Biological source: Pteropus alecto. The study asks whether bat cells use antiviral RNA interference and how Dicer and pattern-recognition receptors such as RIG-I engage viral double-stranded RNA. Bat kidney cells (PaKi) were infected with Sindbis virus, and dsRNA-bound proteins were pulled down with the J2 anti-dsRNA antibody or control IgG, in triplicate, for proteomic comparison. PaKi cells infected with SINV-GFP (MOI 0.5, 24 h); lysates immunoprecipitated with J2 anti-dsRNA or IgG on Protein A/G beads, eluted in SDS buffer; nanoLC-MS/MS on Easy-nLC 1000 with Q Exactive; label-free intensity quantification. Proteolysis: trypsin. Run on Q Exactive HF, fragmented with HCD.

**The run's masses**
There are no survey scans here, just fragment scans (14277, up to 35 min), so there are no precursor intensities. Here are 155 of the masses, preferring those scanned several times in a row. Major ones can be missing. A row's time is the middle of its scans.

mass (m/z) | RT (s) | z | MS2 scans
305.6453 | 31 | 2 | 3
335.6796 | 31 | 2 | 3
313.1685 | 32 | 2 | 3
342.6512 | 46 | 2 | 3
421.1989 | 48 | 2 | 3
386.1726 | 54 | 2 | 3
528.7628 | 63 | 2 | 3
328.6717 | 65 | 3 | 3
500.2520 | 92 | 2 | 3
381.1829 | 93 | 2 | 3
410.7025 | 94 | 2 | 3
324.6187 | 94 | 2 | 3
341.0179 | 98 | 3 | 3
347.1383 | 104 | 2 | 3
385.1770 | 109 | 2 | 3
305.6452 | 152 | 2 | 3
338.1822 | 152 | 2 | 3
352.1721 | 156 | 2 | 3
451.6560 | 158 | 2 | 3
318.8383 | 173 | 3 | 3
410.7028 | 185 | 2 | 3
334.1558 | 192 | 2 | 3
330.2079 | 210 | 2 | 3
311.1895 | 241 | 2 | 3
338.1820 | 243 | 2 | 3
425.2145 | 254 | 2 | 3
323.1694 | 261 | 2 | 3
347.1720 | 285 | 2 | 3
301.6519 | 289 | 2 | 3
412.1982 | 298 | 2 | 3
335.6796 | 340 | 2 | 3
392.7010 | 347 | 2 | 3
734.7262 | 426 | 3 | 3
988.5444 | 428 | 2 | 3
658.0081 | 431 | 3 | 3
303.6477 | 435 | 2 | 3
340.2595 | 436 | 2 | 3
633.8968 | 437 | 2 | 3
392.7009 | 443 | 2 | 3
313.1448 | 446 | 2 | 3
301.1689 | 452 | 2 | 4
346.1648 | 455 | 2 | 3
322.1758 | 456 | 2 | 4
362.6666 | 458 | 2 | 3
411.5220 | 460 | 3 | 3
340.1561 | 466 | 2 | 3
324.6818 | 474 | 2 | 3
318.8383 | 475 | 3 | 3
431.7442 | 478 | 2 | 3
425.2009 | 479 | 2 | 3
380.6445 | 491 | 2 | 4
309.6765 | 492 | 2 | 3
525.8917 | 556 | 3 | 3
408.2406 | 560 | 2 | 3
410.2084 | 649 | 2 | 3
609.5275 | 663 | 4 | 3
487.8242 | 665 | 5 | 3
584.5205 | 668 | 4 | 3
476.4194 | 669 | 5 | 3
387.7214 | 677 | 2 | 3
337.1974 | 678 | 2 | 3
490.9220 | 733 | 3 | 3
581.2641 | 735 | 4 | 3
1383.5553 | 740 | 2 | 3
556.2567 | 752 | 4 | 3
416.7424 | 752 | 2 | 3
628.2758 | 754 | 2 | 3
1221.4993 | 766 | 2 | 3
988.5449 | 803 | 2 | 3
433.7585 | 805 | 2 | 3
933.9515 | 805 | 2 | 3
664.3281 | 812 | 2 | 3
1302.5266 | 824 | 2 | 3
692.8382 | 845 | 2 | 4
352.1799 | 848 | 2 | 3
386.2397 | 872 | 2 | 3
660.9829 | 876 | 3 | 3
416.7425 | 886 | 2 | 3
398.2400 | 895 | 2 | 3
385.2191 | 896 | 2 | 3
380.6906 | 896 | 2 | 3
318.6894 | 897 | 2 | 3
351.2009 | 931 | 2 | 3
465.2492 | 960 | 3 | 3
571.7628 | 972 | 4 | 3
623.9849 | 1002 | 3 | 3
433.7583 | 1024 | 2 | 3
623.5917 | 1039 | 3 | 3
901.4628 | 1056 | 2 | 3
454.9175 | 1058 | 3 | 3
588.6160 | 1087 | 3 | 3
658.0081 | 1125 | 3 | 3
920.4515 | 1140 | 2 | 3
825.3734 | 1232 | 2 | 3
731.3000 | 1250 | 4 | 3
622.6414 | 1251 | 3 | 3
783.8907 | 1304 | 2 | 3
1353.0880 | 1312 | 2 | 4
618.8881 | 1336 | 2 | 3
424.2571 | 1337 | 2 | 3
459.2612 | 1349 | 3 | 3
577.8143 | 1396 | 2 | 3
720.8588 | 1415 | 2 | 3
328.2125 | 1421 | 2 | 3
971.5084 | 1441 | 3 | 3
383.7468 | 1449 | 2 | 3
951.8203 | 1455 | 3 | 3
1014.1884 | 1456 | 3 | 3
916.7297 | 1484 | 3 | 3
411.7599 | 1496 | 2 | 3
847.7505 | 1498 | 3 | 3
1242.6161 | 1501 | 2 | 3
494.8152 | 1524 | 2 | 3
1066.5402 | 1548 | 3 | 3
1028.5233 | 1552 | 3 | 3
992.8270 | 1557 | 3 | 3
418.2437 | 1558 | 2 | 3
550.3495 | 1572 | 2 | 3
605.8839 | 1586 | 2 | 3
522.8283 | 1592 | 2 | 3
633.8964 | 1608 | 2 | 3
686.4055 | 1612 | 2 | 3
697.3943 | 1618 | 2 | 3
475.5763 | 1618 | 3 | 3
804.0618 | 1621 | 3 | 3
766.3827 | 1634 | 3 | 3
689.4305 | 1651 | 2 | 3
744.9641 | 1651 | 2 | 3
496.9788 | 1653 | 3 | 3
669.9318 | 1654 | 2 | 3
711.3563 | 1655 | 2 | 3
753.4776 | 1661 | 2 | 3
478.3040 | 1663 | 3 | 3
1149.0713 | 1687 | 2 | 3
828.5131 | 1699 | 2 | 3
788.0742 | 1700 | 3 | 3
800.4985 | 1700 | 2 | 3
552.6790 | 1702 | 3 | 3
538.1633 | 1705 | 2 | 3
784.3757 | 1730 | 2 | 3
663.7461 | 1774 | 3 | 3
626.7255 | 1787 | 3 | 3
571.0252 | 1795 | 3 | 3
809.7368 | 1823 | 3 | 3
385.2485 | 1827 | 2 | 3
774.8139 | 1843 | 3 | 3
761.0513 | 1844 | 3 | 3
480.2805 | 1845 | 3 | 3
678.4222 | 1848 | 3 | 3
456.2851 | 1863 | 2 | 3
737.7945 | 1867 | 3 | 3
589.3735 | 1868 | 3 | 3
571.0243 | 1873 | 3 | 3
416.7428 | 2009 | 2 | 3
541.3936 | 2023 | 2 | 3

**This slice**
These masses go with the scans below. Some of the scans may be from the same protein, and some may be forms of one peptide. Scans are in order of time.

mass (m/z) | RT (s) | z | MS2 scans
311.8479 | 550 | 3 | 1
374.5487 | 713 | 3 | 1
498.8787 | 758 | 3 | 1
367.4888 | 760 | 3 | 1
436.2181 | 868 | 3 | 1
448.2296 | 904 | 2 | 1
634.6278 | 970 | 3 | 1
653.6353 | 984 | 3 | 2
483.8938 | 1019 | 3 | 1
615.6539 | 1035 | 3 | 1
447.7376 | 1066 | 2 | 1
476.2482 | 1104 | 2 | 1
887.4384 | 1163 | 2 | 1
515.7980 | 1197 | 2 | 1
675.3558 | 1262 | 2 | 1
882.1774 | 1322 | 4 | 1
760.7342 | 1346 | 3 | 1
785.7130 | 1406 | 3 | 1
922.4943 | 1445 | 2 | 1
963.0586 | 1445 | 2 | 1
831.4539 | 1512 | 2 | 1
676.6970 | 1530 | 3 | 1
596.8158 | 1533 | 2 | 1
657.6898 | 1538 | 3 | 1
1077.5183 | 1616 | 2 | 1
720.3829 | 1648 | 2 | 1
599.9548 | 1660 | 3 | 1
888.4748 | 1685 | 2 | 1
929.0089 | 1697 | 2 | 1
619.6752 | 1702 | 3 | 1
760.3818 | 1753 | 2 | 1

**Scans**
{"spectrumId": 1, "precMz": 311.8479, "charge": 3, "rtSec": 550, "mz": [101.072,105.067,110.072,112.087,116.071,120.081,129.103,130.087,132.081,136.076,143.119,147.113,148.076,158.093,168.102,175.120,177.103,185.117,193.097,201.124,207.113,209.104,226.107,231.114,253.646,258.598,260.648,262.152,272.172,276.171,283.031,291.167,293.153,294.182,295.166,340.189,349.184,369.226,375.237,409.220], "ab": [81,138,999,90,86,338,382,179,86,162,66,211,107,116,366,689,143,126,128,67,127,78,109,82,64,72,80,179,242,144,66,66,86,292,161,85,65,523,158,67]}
Match: KIDAHPPR
Reliability: 95%
From: Gelsolin (PAL_GLEAN10009800, L5K9J1)
Fragment matches:
175.120	y1
272.172	y2
369.226	y3
185.117	y3^2
253.646	y4^2
158.093	y1-17
340.189	b3-17
110.072	imm. H
112.087	imm. R-17

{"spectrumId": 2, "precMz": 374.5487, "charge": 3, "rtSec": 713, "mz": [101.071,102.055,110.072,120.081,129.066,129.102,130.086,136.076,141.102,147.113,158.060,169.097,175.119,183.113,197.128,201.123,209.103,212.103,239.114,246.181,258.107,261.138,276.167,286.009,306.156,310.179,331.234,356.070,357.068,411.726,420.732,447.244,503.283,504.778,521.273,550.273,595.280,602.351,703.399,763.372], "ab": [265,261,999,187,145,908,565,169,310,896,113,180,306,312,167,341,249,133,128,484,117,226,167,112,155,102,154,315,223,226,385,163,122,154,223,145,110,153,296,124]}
Match: LPAHTVQEVK
Reliability: 99%
From: Progranulin (PAL_GLEAN10004241, L5KTN6)
Fragment matches:
147.113	y1
246.181	y2
503.283	y4
602.351	y5
703.399	y6
420.732	y7^2
504.778	y9^2
310.179	b6^2
129.102	y1-18
130.086	y1-17
411.726	y7-18^2
447.244	y8-18^2
141.102	internal PA-28
169.097	internal PA
183.113	internal TV-18
201.123	internal TV
209.103	internal AH
239.114	internal HT
258.107	internal QE
306.156	internal PAH
101.071	imm. Q
102.055	imm. E
110.072	imm. H

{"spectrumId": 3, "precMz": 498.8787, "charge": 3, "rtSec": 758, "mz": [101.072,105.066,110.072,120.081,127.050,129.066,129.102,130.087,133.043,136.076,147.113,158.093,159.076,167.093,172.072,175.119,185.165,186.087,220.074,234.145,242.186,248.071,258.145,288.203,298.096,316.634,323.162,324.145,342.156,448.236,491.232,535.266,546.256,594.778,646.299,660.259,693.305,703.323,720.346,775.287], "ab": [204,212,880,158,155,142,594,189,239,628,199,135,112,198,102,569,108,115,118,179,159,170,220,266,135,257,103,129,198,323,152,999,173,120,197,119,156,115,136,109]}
Match: GFHC[+57.0215]SADGQSC[+57.0215]IR
Reliability: 99%
From: Progranulin (PAL_GLEAN10004241, L5KTN6)
Fragment matches:
175.119	y1
288.203	y2
448.236	y3
535.266	y4
720.346	y6
342.156	b3
660.259	b6
775.287	b7
158.093	y1-17
646.299	y5-17
323.162	y5-18^2
703.323	y6-17
324.145	b3-18
159.076	internal SA
186.087	internal GQ
220.074	internal C[+57.0215]S-28
248.071	internal C[+57.0215]S
298.096	internal HC[+57.0215]
101.072	imm. Q
110.072	imm. H
120.081	imm. F
133.043	imm. C(cam)

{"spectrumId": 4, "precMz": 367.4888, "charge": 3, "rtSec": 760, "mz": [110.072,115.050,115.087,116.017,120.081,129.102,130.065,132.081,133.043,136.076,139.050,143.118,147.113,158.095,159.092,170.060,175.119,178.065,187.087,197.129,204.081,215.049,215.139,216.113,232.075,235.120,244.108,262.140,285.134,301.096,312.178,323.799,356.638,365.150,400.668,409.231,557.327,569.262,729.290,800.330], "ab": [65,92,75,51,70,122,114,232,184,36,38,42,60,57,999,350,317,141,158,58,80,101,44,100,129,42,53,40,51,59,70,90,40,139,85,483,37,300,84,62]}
Match: GGWAC[+57.0215]C[+57.0215]PHR
Reliability: 99%
From: Progranulin (PAL_GLEAN10004241, L5KTN6)
Fragment matches:
175.119	y1
312.178	y2
409.231	y3
569.262	y4
285.134	y4^2
729.290	y5
365.150	y5^2
800.330	y6
400.668	y6^2
115.050	b2
356.638	y5-17^2
204.081	internal AC[+57.0215]-28
216.113	internal GW-28
232.075	internal AC[+57.0215]
235.120	internal PH
244.108	internal GW
110.072	imm. H
133.043	imm. C(cam)
159.092	imm. W

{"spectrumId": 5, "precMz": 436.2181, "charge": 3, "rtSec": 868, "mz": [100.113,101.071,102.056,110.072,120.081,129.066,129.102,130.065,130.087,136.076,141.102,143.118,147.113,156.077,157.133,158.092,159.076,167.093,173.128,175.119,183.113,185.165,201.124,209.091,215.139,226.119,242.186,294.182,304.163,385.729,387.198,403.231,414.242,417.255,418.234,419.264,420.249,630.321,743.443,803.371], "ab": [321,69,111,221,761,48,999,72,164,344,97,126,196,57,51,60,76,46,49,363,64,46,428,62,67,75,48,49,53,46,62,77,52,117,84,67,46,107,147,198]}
Match: FKDLGEEH[+57.0215]FK
Reliability: 20%
Alternatives: FKDLGEE[+57.0215]HFK (10%); FKDLGE[+57.0215]EHFK (10%)
The peaks do not settle the modification site.
From: Albumin (ALB, P02769, Bos taurus), a common contaminant, if the peptide is right
Fragment matches, assuming the first:
147.113	y1
294.182	y2
803.371	y6
387.198	y9^3
129.102	y1-18
130.087	y1-17
102.056	imm. E
110.072	imm. H
120.081	imm. F

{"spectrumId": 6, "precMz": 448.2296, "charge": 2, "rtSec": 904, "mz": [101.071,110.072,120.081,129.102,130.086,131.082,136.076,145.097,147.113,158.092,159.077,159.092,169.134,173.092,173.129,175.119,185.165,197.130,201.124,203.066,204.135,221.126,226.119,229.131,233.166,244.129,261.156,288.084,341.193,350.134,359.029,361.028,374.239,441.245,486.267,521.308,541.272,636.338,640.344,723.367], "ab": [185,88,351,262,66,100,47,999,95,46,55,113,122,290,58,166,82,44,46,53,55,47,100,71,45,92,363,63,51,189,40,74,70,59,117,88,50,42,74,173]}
Match: TASDFINK
Reliability: 99%
From: Gelsolin (PAL_GLEAN10009800, L5K9J1)
Fragment matches:
147.113	y1
261.156	y2
374.239	y3
521.308	y4
636.338	y5
723.367	y6
173.092	b2
129.102	y1-18
130.086	y1-17
244.129	y2-17
145.097	a2
131.082	internal AS-28
159.077	internal AS
203.066	internal SD
350.134	internal SDF
120.081	imm. F

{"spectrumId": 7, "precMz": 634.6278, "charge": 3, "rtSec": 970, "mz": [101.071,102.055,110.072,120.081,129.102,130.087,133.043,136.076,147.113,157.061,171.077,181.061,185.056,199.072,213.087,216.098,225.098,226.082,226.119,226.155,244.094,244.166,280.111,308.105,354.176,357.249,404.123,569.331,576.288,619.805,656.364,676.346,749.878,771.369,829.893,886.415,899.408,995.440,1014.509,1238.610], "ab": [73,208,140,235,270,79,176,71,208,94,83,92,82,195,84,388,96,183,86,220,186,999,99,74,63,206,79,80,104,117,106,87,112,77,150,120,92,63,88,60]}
Match: NEC[+57.0215]FLSHKDDSPDLPK
Reliability: 99%
From: Albumin (ALB, P02769, Bos taurus), a common contaminant
Fragment matches:
147.113	y1
244.166	y2
357.249	y3
569.331	y5
656.364	y6
886.415	y8
1014.509	y9
576.288	y10^2
1238.610	y11
619.805	y11^2
676.346	y12^2
749.878	y13^2
829.893	y14^2
244.094	b2
404.123	b3
129.102	y1-18
130.087	y1-17
226.155	y2-18
226.082	b2-18
216.098	a2
213.087	internal PD
225.098	internal SH
280.111	internal C[+57.0215]F-28
308.105	internal C[+57.0215]F
102.055	imm. E
110.072	imm. H
120.081	imm. F
133.043	imm. C(cam)

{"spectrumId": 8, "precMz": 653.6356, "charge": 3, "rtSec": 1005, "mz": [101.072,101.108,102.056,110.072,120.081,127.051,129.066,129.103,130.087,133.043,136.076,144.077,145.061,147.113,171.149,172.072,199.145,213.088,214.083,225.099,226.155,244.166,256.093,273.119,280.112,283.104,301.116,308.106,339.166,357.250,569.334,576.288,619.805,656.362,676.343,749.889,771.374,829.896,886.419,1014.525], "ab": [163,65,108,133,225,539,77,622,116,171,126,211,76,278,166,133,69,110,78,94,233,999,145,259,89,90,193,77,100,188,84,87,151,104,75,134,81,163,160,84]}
Compared with scan 7, this peptide measures about 57.02 Da heavier. Shared peaks include scan 7's y6, y8, y9, y10^2, y11^2, y12^2, y13^2 and y14^2. Shifted by that mass: scan 7's b2 to 301.116.
Match: [+57.0215]-NEC[+57.0215]FLSHKDDSPDLPK
Reliability: 85%
From: Albumin (ALB, P02769, Bos taurus), a common contaminant
Fragment matches:
147.113	y1
244.166	y2
357.250	y3
569.334	y5
656.362	y6
886.419	y8
1014.525	y9
576.288	y10^2
619.805	y11^2
676.343	y12^2
749.889	y13^2
829.896	y14^2
172.072	b1
301.116	b2
129.103	y1-18
130.087	y1-17
226.155	y2-18
283.104	b2-18
144.077	a1
273.119	a2
213.088	internal PD
225.099	internal SH
280.112	internal C[+57.0215]F-28
308.106	internal C[+57.0215]F
101.108	imm. K
102.056	imm. E
110.072	imm. H
120.081	imm. F
133.043	imm. C(cam)

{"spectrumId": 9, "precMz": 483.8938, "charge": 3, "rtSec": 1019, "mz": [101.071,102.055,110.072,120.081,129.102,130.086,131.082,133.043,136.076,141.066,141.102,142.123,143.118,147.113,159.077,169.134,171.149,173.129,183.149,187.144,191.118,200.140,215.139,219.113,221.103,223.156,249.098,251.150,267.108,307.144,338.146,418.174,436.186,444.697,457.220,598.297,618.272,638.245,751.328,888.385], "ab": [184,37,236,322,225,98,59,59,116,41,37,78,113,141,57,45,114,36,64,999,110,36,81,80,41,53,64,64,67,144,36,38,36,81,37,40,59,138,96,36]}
Match: TIFAEHISDEC[+57.0215]K
Reliability: 99%
From: Large ribosomal subunit protein uL3 (PAL_GLEAN10007273, L5K8I5)
Fragment matches:
147.113	y1
307.144	y2
436.186	y3
638.245	y5
751.328	y6
888.385	y7
444.697	y7^2
618.272	y10^2
215.139	b2
129.102	y1-18
130.086	y1-17
418.174	y3-18
267.108	y4-18^2
187.144	a2
191.118	internal FA-28
219.113	internal FA
223.156	internal HI-28
251.150	internal HI
338.146	internal AEH
102.055	imm. E
110.072	imm. H
120.081	imm. F
133.043	imm. C(cam)

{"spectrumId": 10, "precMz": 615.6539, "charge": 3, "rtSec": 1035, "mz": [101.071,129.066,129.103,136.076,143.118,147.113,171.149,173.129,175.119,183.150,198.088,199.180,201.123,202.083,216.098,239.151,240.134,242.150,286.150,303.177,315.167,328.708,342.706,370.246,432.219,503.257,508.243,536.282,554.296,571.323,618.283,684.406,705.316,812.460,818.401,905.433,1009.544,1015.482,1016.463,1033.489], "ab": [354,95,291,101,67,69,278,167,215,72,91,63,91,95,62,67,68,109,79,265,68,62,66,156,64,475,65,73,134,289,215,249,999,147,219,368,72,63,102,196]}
Match: KQISNLQQSISDAEQR
Reliability: 99%
From: Keratin, type II cytoskeletal 1 (KRT1, P04264, Homo sapiens) (or a close relative), a common contaminant
Fragment matches:
175.119	y1
303.177	y2
432.219	y3
503.257	y4
618.283	y5
705.316	y6
818.401	y7
905.433	y8
1033.489	y9
370.246	b3
571.323	b5
684.406	b6
342.706	b6^2
812.460	b7
286.150	y2-17
1015.482	y9-18
1016.463	y9-17
508.243	y9-18^2
239.151	b2-18
240.134	b2-17
554.296	b5-17
1009.544	b9-18
173.129	internal IS-28
198.088	internal QS-18
201.123	internal IS
202.083	internal SN
216.098	internal QS
242.150	internal QI
315.167	internal ISN
101.071	imm. Q

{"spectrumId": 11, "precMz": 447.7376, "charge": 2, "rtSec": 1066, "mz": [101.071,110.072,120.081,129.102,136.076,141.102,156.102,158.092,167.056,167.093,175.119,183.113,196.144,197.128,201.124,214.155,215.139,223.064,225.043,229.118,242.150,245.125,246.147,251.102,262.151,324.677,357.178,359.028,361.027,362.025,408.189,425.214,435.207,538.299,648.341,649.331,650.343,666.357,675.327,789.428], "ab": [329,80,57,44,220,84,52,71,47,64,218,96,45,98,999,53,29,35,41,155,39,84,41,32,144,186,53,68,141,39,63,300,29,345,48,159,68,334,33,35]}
Match: DLQIYSR
Reliability: 99%
From: Unconventional myosin-Ic (PAL_GLEAN10020002, L5JUE5)
Fragment matches:
175.119	y1
262.151	y2
425.214	y3
538.299	y4
666.357	y5
229.118	b2
357.178	b3
158.092	y1-17
245.125	y2-17
408.189	y3-17
648.341	y5-18
649.331	y5-17
324.677	y5-18^2
201.124	a2
214.155	internal LQ-28
242.150	internal LQ
251.102	internal YS
101.071	imm. Q
136.076	imm. Y

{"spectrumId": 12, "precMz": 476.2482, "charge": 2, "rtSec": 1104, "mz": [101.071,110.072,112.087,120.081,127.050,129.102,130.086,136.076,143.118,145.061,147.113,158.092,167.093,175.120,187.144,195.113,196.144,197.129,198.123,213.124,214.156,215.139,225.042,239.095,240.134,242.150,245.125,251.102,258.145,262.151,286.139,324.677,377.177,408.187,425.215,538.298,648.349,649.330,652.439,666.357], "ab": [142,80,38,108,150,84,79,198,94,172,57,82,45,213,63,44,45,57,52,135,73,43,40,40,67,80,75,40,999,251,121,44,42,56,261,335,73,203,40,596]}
Against scan 11, the neutral mass is about 57.02 Da heavier. Recurring here: that scan's y1, y2, y3, y4 and y5. Shifted by that mass: that scan's b2 to 286.139.
Match: [+57.0215]-DLQIYSR
Reliability: 65%
Alternatives: D[+57.0215]LQIYSR (5%)
The peaks do not settle the modification site.
From: Unconventional myosin-Ic (PAL_GLEAN10020002, L5JUE5), if the peptide is right
Fragment matches, assuming the first:
175.120	y1
262.151	y2
425.215	y3
538.298	y4
666.357	y5
286.139	b2
158.092	y1-17
245.125	y2-17
408.187	y3-17
648.349	y5-18
649.330	y5-17
324.677	y5-18^2
145.061	a1
258.145	a2
214.156	internal LQ-28
242.150	internal LQ
251.102	internal YS
101.071	imm. Q
112.087	imm. R-17
136.076	imm. Y

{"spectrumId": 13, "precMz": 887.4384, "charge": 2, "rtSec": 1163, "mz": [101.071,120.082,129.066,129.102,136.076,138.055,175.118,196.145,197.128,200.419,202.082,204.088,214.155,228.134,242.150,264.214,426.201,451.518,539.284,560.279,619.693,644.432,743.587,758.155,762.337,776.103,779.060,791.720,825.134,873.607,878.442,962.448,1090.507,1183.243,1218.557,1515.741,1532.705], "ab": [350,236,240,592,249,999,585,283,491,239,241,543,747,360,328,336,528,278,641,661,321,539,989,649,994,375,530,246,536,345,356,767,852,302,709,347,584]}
Match: QISNLQQSISDAE[+57.0215]QR
Reliability: 70%
From: Keratin, type II cytoskeletal 1 (KRT1, P04264, Homo sapiens) (or a close relative), a common contaminant, if the peptide is right
Fragment matches:
175.118	y1
560.279	y4
762.337	y6
962.448	y8
1090.507	y9
1218.557	y10
1532.705	y13
242.150	b2
426.201	b4-17
539.284	b5-17
101.071	a1
214.155	a2
878.442	p-18^2
202.082	internal SN
228.134	internal NL

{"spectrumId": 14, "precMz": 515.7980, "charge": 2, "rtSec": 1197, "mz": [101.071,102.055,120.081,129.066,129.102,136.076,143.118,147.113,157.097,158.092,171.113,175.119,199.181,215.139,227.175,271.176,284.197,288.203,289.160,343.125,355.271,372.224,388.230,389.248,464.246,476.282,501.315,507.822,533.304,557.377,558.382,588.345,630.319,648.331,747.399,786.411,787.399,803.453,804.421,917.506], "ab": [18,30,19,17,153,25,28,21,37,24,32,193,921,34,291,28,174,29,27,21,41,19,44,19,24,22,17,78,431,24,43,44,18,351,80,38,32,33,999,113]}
Match: LLGVDGSTLR
Reliability: 99%
From: Unconventional myosin-Ic (PAL_GLEAN10020002, L5JUE5)
Fragment matches:
175.119	y1
288.203	y2
389.248	y3
476.282	y4
533.304	y5
648.331	y6
747.399	y7
804.421	y8
917.506	y9
227.175	b2
284.197	b3
158.092	y1-17
271.176	y2-17
372.224	y3-17
630.319	y6-18
786.411	y8-18
787.399	y8-17
199.181	a2
129.102	internal GV-28
143.118	internal LG-28
157.097	internal GV
171.113	internal LG
215.139	internal TL

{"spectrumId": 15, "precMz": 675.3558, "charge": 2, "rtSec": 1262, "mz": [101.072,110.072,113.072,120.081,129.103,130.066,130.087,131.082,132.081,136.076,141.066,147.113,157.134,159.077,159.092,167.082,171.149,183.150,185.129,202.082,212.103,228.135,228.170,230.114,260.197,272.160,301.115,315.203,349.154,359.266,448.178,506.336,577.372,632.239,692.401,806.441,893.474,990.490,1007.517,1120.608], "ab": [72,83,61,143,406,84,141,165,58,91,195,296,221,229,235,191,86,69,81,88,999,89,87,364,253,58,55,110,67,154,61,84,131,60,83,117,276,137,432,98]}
Match: ASALNSNDAFVLK
Reliability: 99%
From: Gelsolin (PAL_GLEAN10009800, L5K9J1)
Fragment matches:
147.113	y1
260.197	y2
359.266	y3
506.336	y4
577.372	y5
692.401	y6
806.441	y7
893.474	y8
1007.517	y9
1120.608	y10
159.077	b2
230.114	b3
129.103	y1-18
130.087	y1-17
990.490	y9-17
141.066	b2-18
212.103	b3-18
131.082	a2
157.134	internal AL-28
185.129	internal AL
202.082	internal NS
228.135	internal LN
272.160	internal SAL
301.115	internal NDA
120.081	imm. F

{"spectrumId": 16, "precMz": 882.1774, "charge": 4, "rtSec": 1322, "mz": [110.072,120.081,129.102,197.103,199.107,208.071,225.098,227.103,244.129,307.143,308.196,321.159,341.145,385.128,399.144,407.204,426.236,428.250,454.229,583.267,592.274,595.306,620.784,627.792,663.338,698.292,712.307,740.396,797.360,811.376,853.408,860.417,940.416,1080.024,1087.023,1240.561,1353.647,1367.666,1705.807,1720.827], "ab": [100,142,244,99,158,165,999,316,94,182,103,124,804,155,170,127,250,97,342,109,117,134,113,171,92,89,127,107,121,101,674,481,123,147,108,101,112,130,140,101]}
Match: no reliable match

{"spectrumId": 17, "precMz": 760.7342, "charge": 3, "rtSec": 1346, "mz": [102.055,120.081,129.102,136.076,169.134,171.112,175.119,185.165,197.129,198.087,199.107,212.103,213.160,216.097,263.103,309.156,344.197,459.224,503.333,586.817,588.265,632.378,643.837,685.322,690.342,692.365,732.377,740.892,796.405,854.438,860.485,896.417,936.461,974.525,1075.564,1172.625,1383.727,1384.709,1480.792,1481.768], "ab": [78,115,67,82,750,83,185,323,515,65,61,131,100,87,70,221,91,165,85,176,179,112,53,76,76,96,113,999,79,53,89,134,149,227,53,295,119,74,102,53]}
Match: IVPVFDEPPNPTNVEESLKR
Reliability: 99%
From: Tropomodulin-3 (PAL_GLEAN10023469, L5K278)
Fragment matches:
175.119	y1
503.333	y4
632.378	y5
860.485	y7
974.525	y8
1075.564	y9
1172.625	y10
586.817	y10^2
643.837	y11^2
1383.727	y12
692.365	y12^2
1480.792	y13
740.892	y13^2
936.461	y16^2
213.160	b2
732.377	y13-17^2
796.405	y14-18^2
185.165	a2
169.134	internal VP-28
171.112	internal PT-28
197.129	internal VP
198.087	internal TN-18
199.107	internal PT
212.103	internal PN
216.097	internal TN
263.103	internal FD
309.156	internal PPN
344.197	internal PVF
459.224	internal PVFD
588.265	internal PVFDE
685.322	internal PVFDEP
102.055	imm. E
120.081	imm. F

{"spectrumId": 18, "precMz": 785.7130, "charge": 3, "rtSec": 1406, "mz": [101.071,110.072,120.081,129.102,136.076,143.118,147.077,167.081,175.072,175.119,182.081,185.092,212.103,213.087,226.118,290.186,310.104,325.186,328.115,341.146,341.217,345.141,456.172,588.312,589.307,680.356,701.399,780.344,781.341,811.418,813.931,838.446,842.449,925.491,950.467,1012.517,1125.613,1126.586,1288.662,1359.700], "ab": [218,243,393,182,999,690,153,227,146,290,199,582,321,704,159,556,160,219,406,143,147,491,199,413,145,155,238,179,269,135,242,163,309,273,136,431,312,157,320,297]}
Match: DPDQTDGPGLAYLSSHIANVER
Reliability: 99%
From: Gelsolin (PAL_GLEAN10009800, L5K9J1)
Fragment matches:
175.119	y1
588.312	y5
701.399	y6
838.446	y7
925.491	y8
1012.517	y9
1125.613	y10
1288.662	y11
1359.700	y12
680.356	y12^2
813.931	y15^2
842.449	y16^2
950.467	y18^2
213.087	b2
328.115	b3
456.172	b4
310.104	b3-18
185.092	a2
147.077	internal SS-28
175.072	internal SS
212.103	internal GPG
325.186	internal GPGL
341.146	internal PDQ
345.141	internal DQT
101.071	imm. Q
110.072	imm. H
136.076	imm. Y

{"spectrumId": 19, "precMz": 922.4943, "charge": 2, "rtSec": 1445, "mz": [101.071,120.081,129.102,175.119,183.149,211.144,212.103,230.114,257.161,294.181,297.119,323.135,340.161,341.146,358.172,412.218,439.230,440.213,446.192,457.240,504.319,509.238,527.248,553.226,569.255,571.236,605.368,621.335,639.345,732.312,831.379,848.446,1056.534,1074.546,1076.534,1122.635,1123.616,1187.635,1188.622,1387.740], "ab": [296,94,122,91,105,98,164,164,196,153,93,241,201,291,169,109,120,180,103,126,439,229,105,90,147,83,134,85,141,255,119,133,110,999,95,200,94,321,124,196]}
Match: QTQVSILPEGGETPLFK
Reliability: 99%
From: Gelsolin (PAL_GLEAN10009800, L5K9J1)
Fragment matches:
294.181	y2
504.319	y4
605.368	y5
848.446	y8
1074.546	y10
1187.635	y11
1387.740	y13
230.114	b2
358.172	b3
457.240	b4
129.102	y1-18
1056.534	y10-18
212.103	b2-18
340.161	b3-18
341.146	b3-17
439.230	b4-18
440.213	b4-17
527.248	b5-17
639.345	b6-18
101.071	a1
183.149	internal LP-28
211.144	internal LP
571.236	internal PEGGET
120.081	imm. F

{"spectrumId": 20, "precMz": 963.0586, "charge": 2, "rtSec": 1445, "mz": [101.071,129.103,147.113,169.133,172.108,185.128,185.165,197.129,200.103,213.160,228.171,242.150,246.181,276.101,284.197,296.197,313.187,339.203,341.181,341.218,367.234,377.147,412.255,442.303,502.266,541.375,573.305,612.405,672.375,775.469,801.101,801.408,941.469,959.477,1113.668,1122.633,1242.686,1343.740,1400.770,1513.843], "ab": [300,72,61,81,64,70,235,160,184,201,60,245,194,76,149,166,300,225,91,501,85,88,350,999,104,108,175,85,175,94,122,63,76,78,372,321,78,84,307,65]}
Match: VLQALGTEPIQYAVPVVK
Reliability: 99%
From: Unconventional myosin-Ic (PAL_GLEAN10020002, L5JUE5)
Fragment matches:
147.113	y1
246.181	y2
442.303	y4
541.375	y5
612.405	y6
775.469	y7
1113.668	y10
1242.686	y11
1343.740	y12
672.375	y12^2
1400.770	y13
1513.843	y14
213.160	b2
341.218	b3
412.255	b4
129.103	y1-18
228.171	y2-18
185.165	a2
169.133	internal VP-28
172.108	internal QA-28
185.128	internal AL
197.129	internal VP
200.103	internal QA
242.150	internal LQ
296.197	internal VPV
313.187	internal LQA
339.203	internal PIQ
367.234	internal AVPV
502.266	internal PIQY
573.305	internal PIQYA
101.071	imm. Q

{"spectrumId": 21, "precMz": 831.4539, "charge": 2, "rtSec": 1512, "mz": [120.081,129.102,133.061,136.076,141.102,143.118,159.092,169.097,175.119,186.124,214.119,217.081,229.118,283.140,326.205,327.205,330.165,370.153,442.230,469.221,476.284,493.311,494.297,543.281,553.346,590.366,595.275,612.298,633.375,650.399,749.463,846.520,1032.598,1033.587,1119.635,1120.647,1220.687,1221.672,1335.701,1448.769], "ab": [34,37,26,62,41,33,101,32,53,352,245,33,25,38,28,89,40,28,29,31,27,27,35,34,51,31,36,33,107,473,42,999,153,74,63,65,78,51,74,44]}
Match: NVLDTSWPVPPPALR
Reliability: 99%
From: Unconventional myosin-Ic (PAL_GLEAN10020002, L5JUE5)
Fragment matches:
175.119	y1
553.346	y5
650.399	y6
749.463	y7
846.520	y8
1032.598	y9
1119.635	y10
1220.687	y11
1335.701	y12
214.119	b2
327.205	b3
442.230	b4
543.281	b5
633.375	y6-17
612.298	b6-18
186.124	a2
141.102	internal PA-28
169.097	internal PA
217.081	internal DT
229.118	internal LD
330.165	internal LDT
476.284	internal PPPAL
159.092	imm. W
1120.647	y10+i

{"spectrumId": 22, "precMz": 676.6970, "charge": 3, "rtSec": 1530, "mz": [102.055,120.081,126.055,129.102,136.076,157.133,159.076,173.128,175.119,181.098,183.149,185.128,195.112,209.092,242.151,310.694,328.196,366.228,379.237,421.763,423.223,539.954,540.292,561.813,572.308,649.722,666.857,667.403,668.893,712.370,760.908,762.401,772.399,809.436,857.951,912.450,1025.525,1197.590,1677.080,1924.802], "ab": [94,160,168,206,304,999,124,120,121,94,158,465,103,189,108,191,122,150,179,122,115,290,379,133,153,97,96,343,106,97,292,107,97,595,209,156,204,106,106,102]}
Match: AIEPPPLDAVIEAEH[+57.0215]TLR
Reliability: 25%
Alternatives: AIEPPPLDAVIEAE[+57.0215]HTLR (15%)
The peaks do not settle the modification site.
From: RNA helicase (PAL_GLEAN10017683, L5KYW2), if the peptide is right
Fragment matches, assuming the first:
175.119	y1
712.370	y5
912.450	y7
1025.525	y8
760.908	y13^2
809.436	y14^2
857.951	y15^2
572.308	y15^3
185.128	b2
157.133	a2
423.223	internal PPLD
102.055	imm. E

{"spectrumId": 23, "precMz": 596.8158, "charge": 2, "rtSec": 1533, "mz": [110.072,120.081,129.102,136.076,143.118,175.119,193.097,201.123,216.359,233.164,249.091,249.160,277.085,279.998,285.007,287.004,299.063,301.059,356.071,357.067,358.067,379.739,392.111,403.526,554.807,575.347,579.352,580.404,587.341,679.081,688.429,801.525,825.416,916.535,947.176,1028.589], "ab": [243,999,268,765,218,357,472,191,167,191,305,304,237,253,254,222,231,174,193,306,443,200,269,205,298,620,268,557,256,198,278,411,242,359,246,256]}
Match: M[+15.9949]EDILSVLTR
Reliability: 99%
From: ATP-dependent RNA helicase (PAL_GLEAN10012579, L5K9Y8)
Fragment matches:
175.119	y1
575.347	y5
688.429	y6
801.525	y7
916.535	y8
277.085	b2
392.111	b3
249.091	a2

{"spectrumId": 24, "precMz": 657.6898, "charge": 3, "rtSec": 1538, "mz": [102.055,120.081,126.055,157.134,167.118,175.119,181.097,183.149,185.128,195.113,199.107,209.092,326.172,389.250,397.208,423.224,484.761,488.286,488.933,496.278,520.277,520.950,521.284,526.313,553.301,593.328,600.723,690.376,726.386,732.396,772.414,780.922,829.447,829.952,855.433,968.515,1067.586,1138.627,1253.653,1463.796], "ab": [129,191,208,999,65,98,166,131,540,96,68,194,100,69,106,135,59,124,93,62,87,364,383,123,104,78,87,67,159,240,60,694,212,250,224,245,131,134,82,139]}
Match: AIEPPPLDAVIEAEHTLR
Reliability: 99%
From: RNA helicase (PAL_GLEAN10017683, L5KYW2)
Fragment matches:
175.119	y1
389.250	y3
526.313	y4
726.386	y6
855.433	y7
968.515	y8
484.761	y8^2
1067.586	y9
1138.627	y10
1253.653	y11
1463.796	y13
732.396	y13^2
780.922	y14^2
829.447	y15^2
553.301	y15^3
185.128	b2
772.414	y14-17^2
167.118	b2-18
157.134	a2
195.113	internal PP
326.172	internal PLD
397.208	internal PLDA
423.224	internal PPLD
496.278	internal PLDAV
520.277	internal PPPLD
593.328	internal PPLDAV
102.055	imm. E
829.952	y15^2+i

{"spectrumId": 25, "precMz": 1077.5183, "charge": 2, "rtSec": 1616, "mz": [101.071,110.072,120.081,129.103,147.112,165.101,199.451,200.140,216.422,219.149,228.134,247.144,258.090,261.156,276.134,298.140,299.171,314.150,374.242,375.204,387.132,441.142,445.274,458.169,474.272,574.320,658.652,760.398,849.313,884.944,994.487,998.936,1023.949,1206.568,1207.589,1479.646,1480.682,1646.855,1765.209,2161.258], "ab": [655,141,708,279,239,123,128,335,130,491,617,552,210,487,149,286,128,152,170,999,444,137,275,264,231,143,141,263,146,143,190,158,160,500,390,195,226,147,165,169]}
Match: FVQVAEGSEPDSFWEALGGK at M+1
Reliability: 99%
From: Gelsolin (PAL_GLEAN10009800, L5K9J1)
Fragment matches:
147.112	y1
261.156	y3
374.242	y4
445.274	y5
574.320	y6
760.398	y7
994.487	y9
1206.568	y11
1479.646	y14
247.144	b2
375.204	b3
474.272	b4
129.103	y1-18
219.149	a2
200.140	internal VQ-28
228.134	internal VQ
299.171	internal QVA
101.071	imm. Q
120.081	imm. F

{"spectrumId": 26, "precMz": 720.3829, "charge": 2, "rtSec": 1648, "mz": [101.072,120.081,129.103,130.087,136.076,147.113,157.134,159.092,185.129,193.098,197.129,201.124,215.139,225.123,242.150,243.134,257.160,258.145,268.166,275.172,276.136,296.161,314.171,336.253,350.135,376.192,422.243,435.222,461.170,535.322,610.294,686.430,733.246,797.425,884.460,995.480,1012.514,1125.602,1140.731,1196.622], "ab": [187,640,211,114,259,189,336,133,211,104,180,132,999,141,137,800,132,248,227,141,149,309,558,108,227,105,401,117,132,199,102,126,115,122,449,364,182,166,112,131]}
Match: ELALQSFDIFQK at M+1
Reliability: 99%
From: ATP-dependent RNA helicase (PAL_GLEAN10012579, L5K9Y8)
Fragment matches:
147.113	y1
275.172	y2
422.243	y3
535.322	y4
797.425	y6
884.460	y7
1012.514	y8
1125.602	y9
1196.622	y10
243.134	b2
314.171	b3
129.103	y1-18
130.087	y1-17
257.160	y2-18
258.145	y2-17
995.480	y8-17
225.123	b2-18
296.161	b3-18
215.139	a2
157.134	internal LA-28
185.129	internal LA
242.150	internal LQ
276.136	internal FQ
350.135	internal SFD
101.072	imm. Q
120.081	imm. F

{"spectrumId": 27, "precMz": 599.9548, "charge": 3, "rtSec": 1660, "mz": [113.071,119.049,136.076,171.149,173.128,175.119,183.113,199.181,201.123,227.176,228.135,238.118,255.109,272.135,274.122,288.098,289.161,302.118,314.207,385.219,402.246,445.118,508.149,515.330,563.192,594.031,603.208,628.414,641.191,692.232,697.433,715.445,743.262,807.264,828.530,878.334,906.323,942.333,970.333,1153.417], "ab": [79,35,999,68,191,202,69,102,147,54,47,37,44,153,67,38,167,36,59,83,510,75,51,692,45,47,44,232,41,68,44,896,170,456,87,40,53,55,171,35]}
Match: [+57.0215]-M[+15.9949]PC[+57.0215]TEDYLSLILNR
Reliability: 70%
From: Albumin (ALB, P02769, Bos taurus), a common contaminant, if the peptide is right
Fragment matches:
175.119	y1
289.161	y2
402.246	y3
515.330	y4
628.414	y5
715.445	y6
828.530	y7
302.118	b2
563.192	b4
692.232	b5
807.264	b6
970.333	b7
272.135	y2-17
385.219	y3-17
697.433	y6-18
238.118	b2-64
743.262	b6-64
906.323	b7-64
274.122	a2
942.333	a7
173.128	internal LS-28
183.113	internal LS-18
199.181	internal LI-28
201.123	internal LS
227.176	internal LI
228.135	internal LN
314.207	internal LSL
603.208	internal PC[+57.0215]TED
136.076	imm. Y

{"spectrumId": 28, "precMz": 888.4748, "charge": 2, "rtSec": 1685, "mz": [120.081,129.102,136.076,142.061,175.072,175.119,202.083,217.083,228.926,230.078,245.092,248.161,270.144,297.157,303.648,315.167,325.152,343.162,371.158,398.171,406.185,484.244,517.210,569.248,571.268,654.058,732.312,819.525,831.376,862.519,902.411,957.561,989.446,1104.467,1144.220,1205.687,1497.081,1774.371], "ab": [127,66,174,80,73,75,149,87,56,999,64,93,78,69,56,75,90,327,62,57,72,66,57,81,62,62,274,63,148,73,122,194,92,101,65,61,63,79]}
Match: [+57.0215]-DGIIDFTPGSELLITK
Reliability: 35%
From: Unconventional myosin-Ic (PAL_GLEAN10020002, L5JUE5), if the peptide is right
Fragment matches:
248.161	y2
957.561	y9
1205.687	y11
230.078	b2
343.162	b3
571.268	b5
129.102	y1-18
325.152	b3-18
202.083	a2
315.167	a3
217.083	internal SE
371.158	internal PGSE
484.244	internal PGSEL
120.081	imm. F

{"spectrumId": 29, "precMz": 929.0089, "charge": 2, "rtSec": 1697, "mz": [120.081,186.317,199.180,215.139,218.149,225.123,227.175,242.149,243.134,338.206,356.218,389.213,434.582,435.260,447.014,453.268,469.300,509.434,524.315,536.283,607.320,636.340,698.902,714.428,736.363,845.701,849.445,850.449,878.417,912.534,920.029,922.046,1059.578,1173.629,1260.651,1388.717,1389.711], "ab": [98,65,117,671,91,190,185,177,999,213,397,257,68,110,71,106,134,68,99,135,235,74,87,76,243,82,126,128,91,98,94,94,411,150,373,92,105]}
Match: EIILQSNPLLEAFGNAK
Reliability: 99%
From: Myosin-Ie (PAL_GLEAN10023423, L5K239)
Fragment matches:
218.149	y2
389.213	y4
536.283	y5
607.320	y6
736.363	y7
849.445	y8
1059.578	y10
1173.629	y11
1260.651	y12
1388.717	y13
243.134	b2
356.218	b3
469.300	b4
225.123	b2-18
338.206	b3-18
215.139	a2
199.180	internal II-28
227.175	internal II
242.149	internal LQ
453.268	internal PLLE
120.081	imm. F
850.449	y8+i
1389.711	y13+i

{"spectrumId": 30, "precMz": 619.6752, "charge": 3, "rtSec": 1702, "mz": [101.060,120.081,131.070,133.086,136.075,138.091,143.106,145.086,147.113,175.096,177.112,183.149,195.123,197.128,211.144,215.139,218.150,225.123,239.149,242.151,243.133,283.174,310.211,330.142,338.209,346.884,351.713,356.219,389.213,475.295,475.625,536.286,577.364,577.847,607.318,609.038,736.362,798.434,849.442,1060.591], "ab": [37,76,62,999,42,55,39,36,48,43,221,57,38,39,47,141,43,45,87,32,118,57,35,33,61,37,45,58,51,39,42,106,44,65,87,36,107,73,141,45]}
Same neutral mass as scan 29, at another charge and at about the same time. The peaks in common include scan 29's b2, b3, y2, y4, y5, y6, y7 and y8.
Match: EIILQSNPLLEAFGNAK
Reliability: 99%
From: Myosin-Ie (PAL_GLEAN10023423, L5K239)
Fragment matches:
147.113	y1
218.150	y2
389.213	y4
536.286	y5
607.318	y6
736.362	y7
849.442	y8
243.133	b2
356.219	b3
798.434	b7
225.123	b2-18
338.209	b3-18
215.139	a2
330.142	internal QSN
120.081	imm. F

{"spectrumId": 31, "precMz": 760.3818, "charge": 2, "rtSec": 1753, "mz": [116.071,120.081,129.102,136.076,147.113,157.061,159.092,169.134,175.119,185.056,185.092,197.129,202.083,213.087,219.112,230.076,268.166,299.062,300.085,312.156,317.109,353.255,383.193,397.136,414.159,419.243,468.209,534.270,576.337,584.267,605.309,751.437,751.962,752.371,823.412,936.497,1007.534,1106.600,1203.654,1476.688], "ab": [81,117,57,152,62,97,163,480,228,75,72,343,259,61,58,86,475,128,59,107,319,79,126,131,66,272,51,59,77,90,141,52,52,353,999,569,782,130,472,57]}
Match: SNDPVAIAFADMLR
Reliability: 99%
From: Tropomodulin-3 (PAL_GLEAN10023469, L5K278)
Fragment matches:
175.119	y1
419.243	y3
534.270	y4
605.309	y5
752.371	y6
823.412	y7
936.497	y8
1007.534	y9
1106.600	y10
1203.654	y11
202.083	b2
317.109	b3
414.159	b4
584.267	b6
185.056	b2-17
300.085	b3-17
397.136	b4-17
169.134	internal PV-28
185.092	internal DP-28
197.129	internal PV
213.087	internal DP
219.112	internal AF
230.076	internal ND
268.166	internal PVA
312.156	internal DPV
383.193	internal DPVA
120.081	imm. F

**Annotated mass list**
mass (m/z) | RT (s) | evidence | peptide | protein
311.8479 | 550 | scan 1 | KIDAHPPR | Gelsolin (L5K9J1)
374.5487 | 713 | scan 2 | LPAHTVQEVK | Progranulin (L5KTN6)
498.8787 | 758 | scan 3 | GFHC[+57.0215]SADGQSC[+57.0215]IR | Progranulin (L5KTN6)
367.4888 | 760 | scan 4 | GGWAC[+57.0215]C[+57.0215]PHR | Progranulin (L5KTN6)
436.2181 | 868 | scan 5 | FKDLGEEH[+57.0215]FK (only a guess) | ALB of Bos taurus, a contaminant, if the peptide is right
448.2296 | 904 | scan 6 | TASDFINK | Gelsolin (L5K9J1)
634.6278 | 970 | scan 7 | NEC[+57.0215]FLSHKDDSPDLPK | ALB of Bos taurus, a contaminant
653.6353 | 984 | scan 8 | [+57.0215]-NEC[+57.0215]FLSHKDDSPDLPK | ALB of Bos taurus, a contaminant
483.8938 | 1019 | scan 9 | TIFAEHISDEC[+57.0215]K | Large ribosomal subunit protein uL3 (L5K8I5)
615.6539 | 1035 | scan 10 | KQISNLQQSISDAEQR | KRT1 of Homo sapiens (or a close relative), a contaminant
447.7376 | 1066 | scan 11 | DLQIYSR | Unconventional myosin-Ic (L5JUE5)
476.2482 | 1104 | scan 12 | [+57.0215]-DLQIYSR (uncertain) | Unconventional myosin-Ic (L5JUE5), if the peptide is right
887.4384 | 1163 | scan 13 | QISNLQQSISDAE[+57.0215]QR (uncertain) | KRT1 of Homo sapiens (or a close relative), a contaminant, if the peptide is right
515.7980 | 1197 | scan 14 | LLGVDGSTLR | Unconventional myosin-Ic (L5JUE5)
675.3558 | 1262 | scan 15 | ASALNSNDAFVLK | Gelsolin (L5K9J1)
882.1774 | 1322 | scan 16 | unassigned | -
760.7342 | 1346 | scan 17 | IVPVFDEPPNPTNVEESLKR | Tropomodulin-3 (L5K278)
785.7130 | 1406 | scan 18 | DPDQTDGPGLAYLSSHIANVER | Gelsolin (L5K9J1)
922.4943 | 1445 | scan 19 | QTQVSILPEGGETPLFK | Gelsolin (L5K9J1)
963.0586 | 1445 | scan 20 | VLQALGTEPIQYAVPVVK | Unconventional myosin-Ic (L5JUE5)
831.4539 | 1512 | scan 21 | NVLDTSWPVPPPALR | Unconventional myosin-Ic (L5JUE5)
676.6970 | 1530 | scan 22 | AIEPPPLDAVIEAEH[+57.0215]TLR (only a guess) | RNA helicase (L5KYW2), if the peptide is right
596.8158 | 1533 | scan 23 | M[+15.9949]EDILSVLTR | ATP-dependent RNA helicase (L5K9Y8)
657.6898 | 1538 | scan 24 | AIEPPPLDAVIEAEHTLR | RNA helicase (L5KYW2)
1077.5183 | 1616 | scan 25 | FVQVAEGSEPDSFWEALGGK at M+1 | Gelsolin (L5K9J1)
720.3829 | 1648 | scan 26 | ELALQSFDIFQK at M+1 | ATP-dependent RNA helicase (L5K9Y8)
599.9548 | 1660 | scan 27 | [+57.0215]-M[+15.9949]PC[+57.0215]TEDYLSLILNR (uncertain) | ALB of Bos taurus, a contaminant, if the peptide is right
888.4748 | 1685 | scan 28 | [+57.0215]-DGIIDFTPGSELLITK (only a guess) | Unconventional myosin-Ic (L5JUE5), if the peptide is right
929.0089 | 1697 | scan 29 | EIILQSNPLLEAFGNAK | Myosin-Ie (L5K239)
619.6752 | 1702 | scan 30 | EIILQSNPLLEAFGNAK | Myosin-Ie (L5K239)
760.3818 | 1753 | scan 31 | SNDPVAIAFADMLR | Tropomodulin-3 (L5K278)

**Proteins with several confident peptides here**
- Scans 1, 6, 15, 18, 19 and 25: 6 peptides of Gelsolin (PAL_GLEAN10009800, L5K9J1). These scans cover residues 361-368, 374-390, 398-419, 585-597, 629-648 and 661-668 of its 793 residues.
- Scans 2, 3 and 4: 3 peptides of Progranulin (PAL_GLEAN10004241, L5KTN6). These scans cover residues 102-114, 287-296 and 392-400 of its 446 residues.
- Scans 11, 14, 20 and 21: 4 peptides of Unconventional myosin-Ic (PAL_GLEAN10020002, L5JUE5). These scans cover residues 57-63, 306-315, 769-783 and 852-869 of its 1001 residues. Scans 12 and 28 may belong here too.
- Scans 17 and 31: 2 peptides of Tropomodulin-3 (PAL_GLEAN10023469, L5K278). These scans cover residues 173-192 and 239-252 of its 352 residues.
- Scans 23 and 26: 2 peptides of ATP-dependent RNA helicase (PAL_GLEAN10012579, L5K9Y8). These scans cover residues 220-231 and 559-568 of its 741 residues.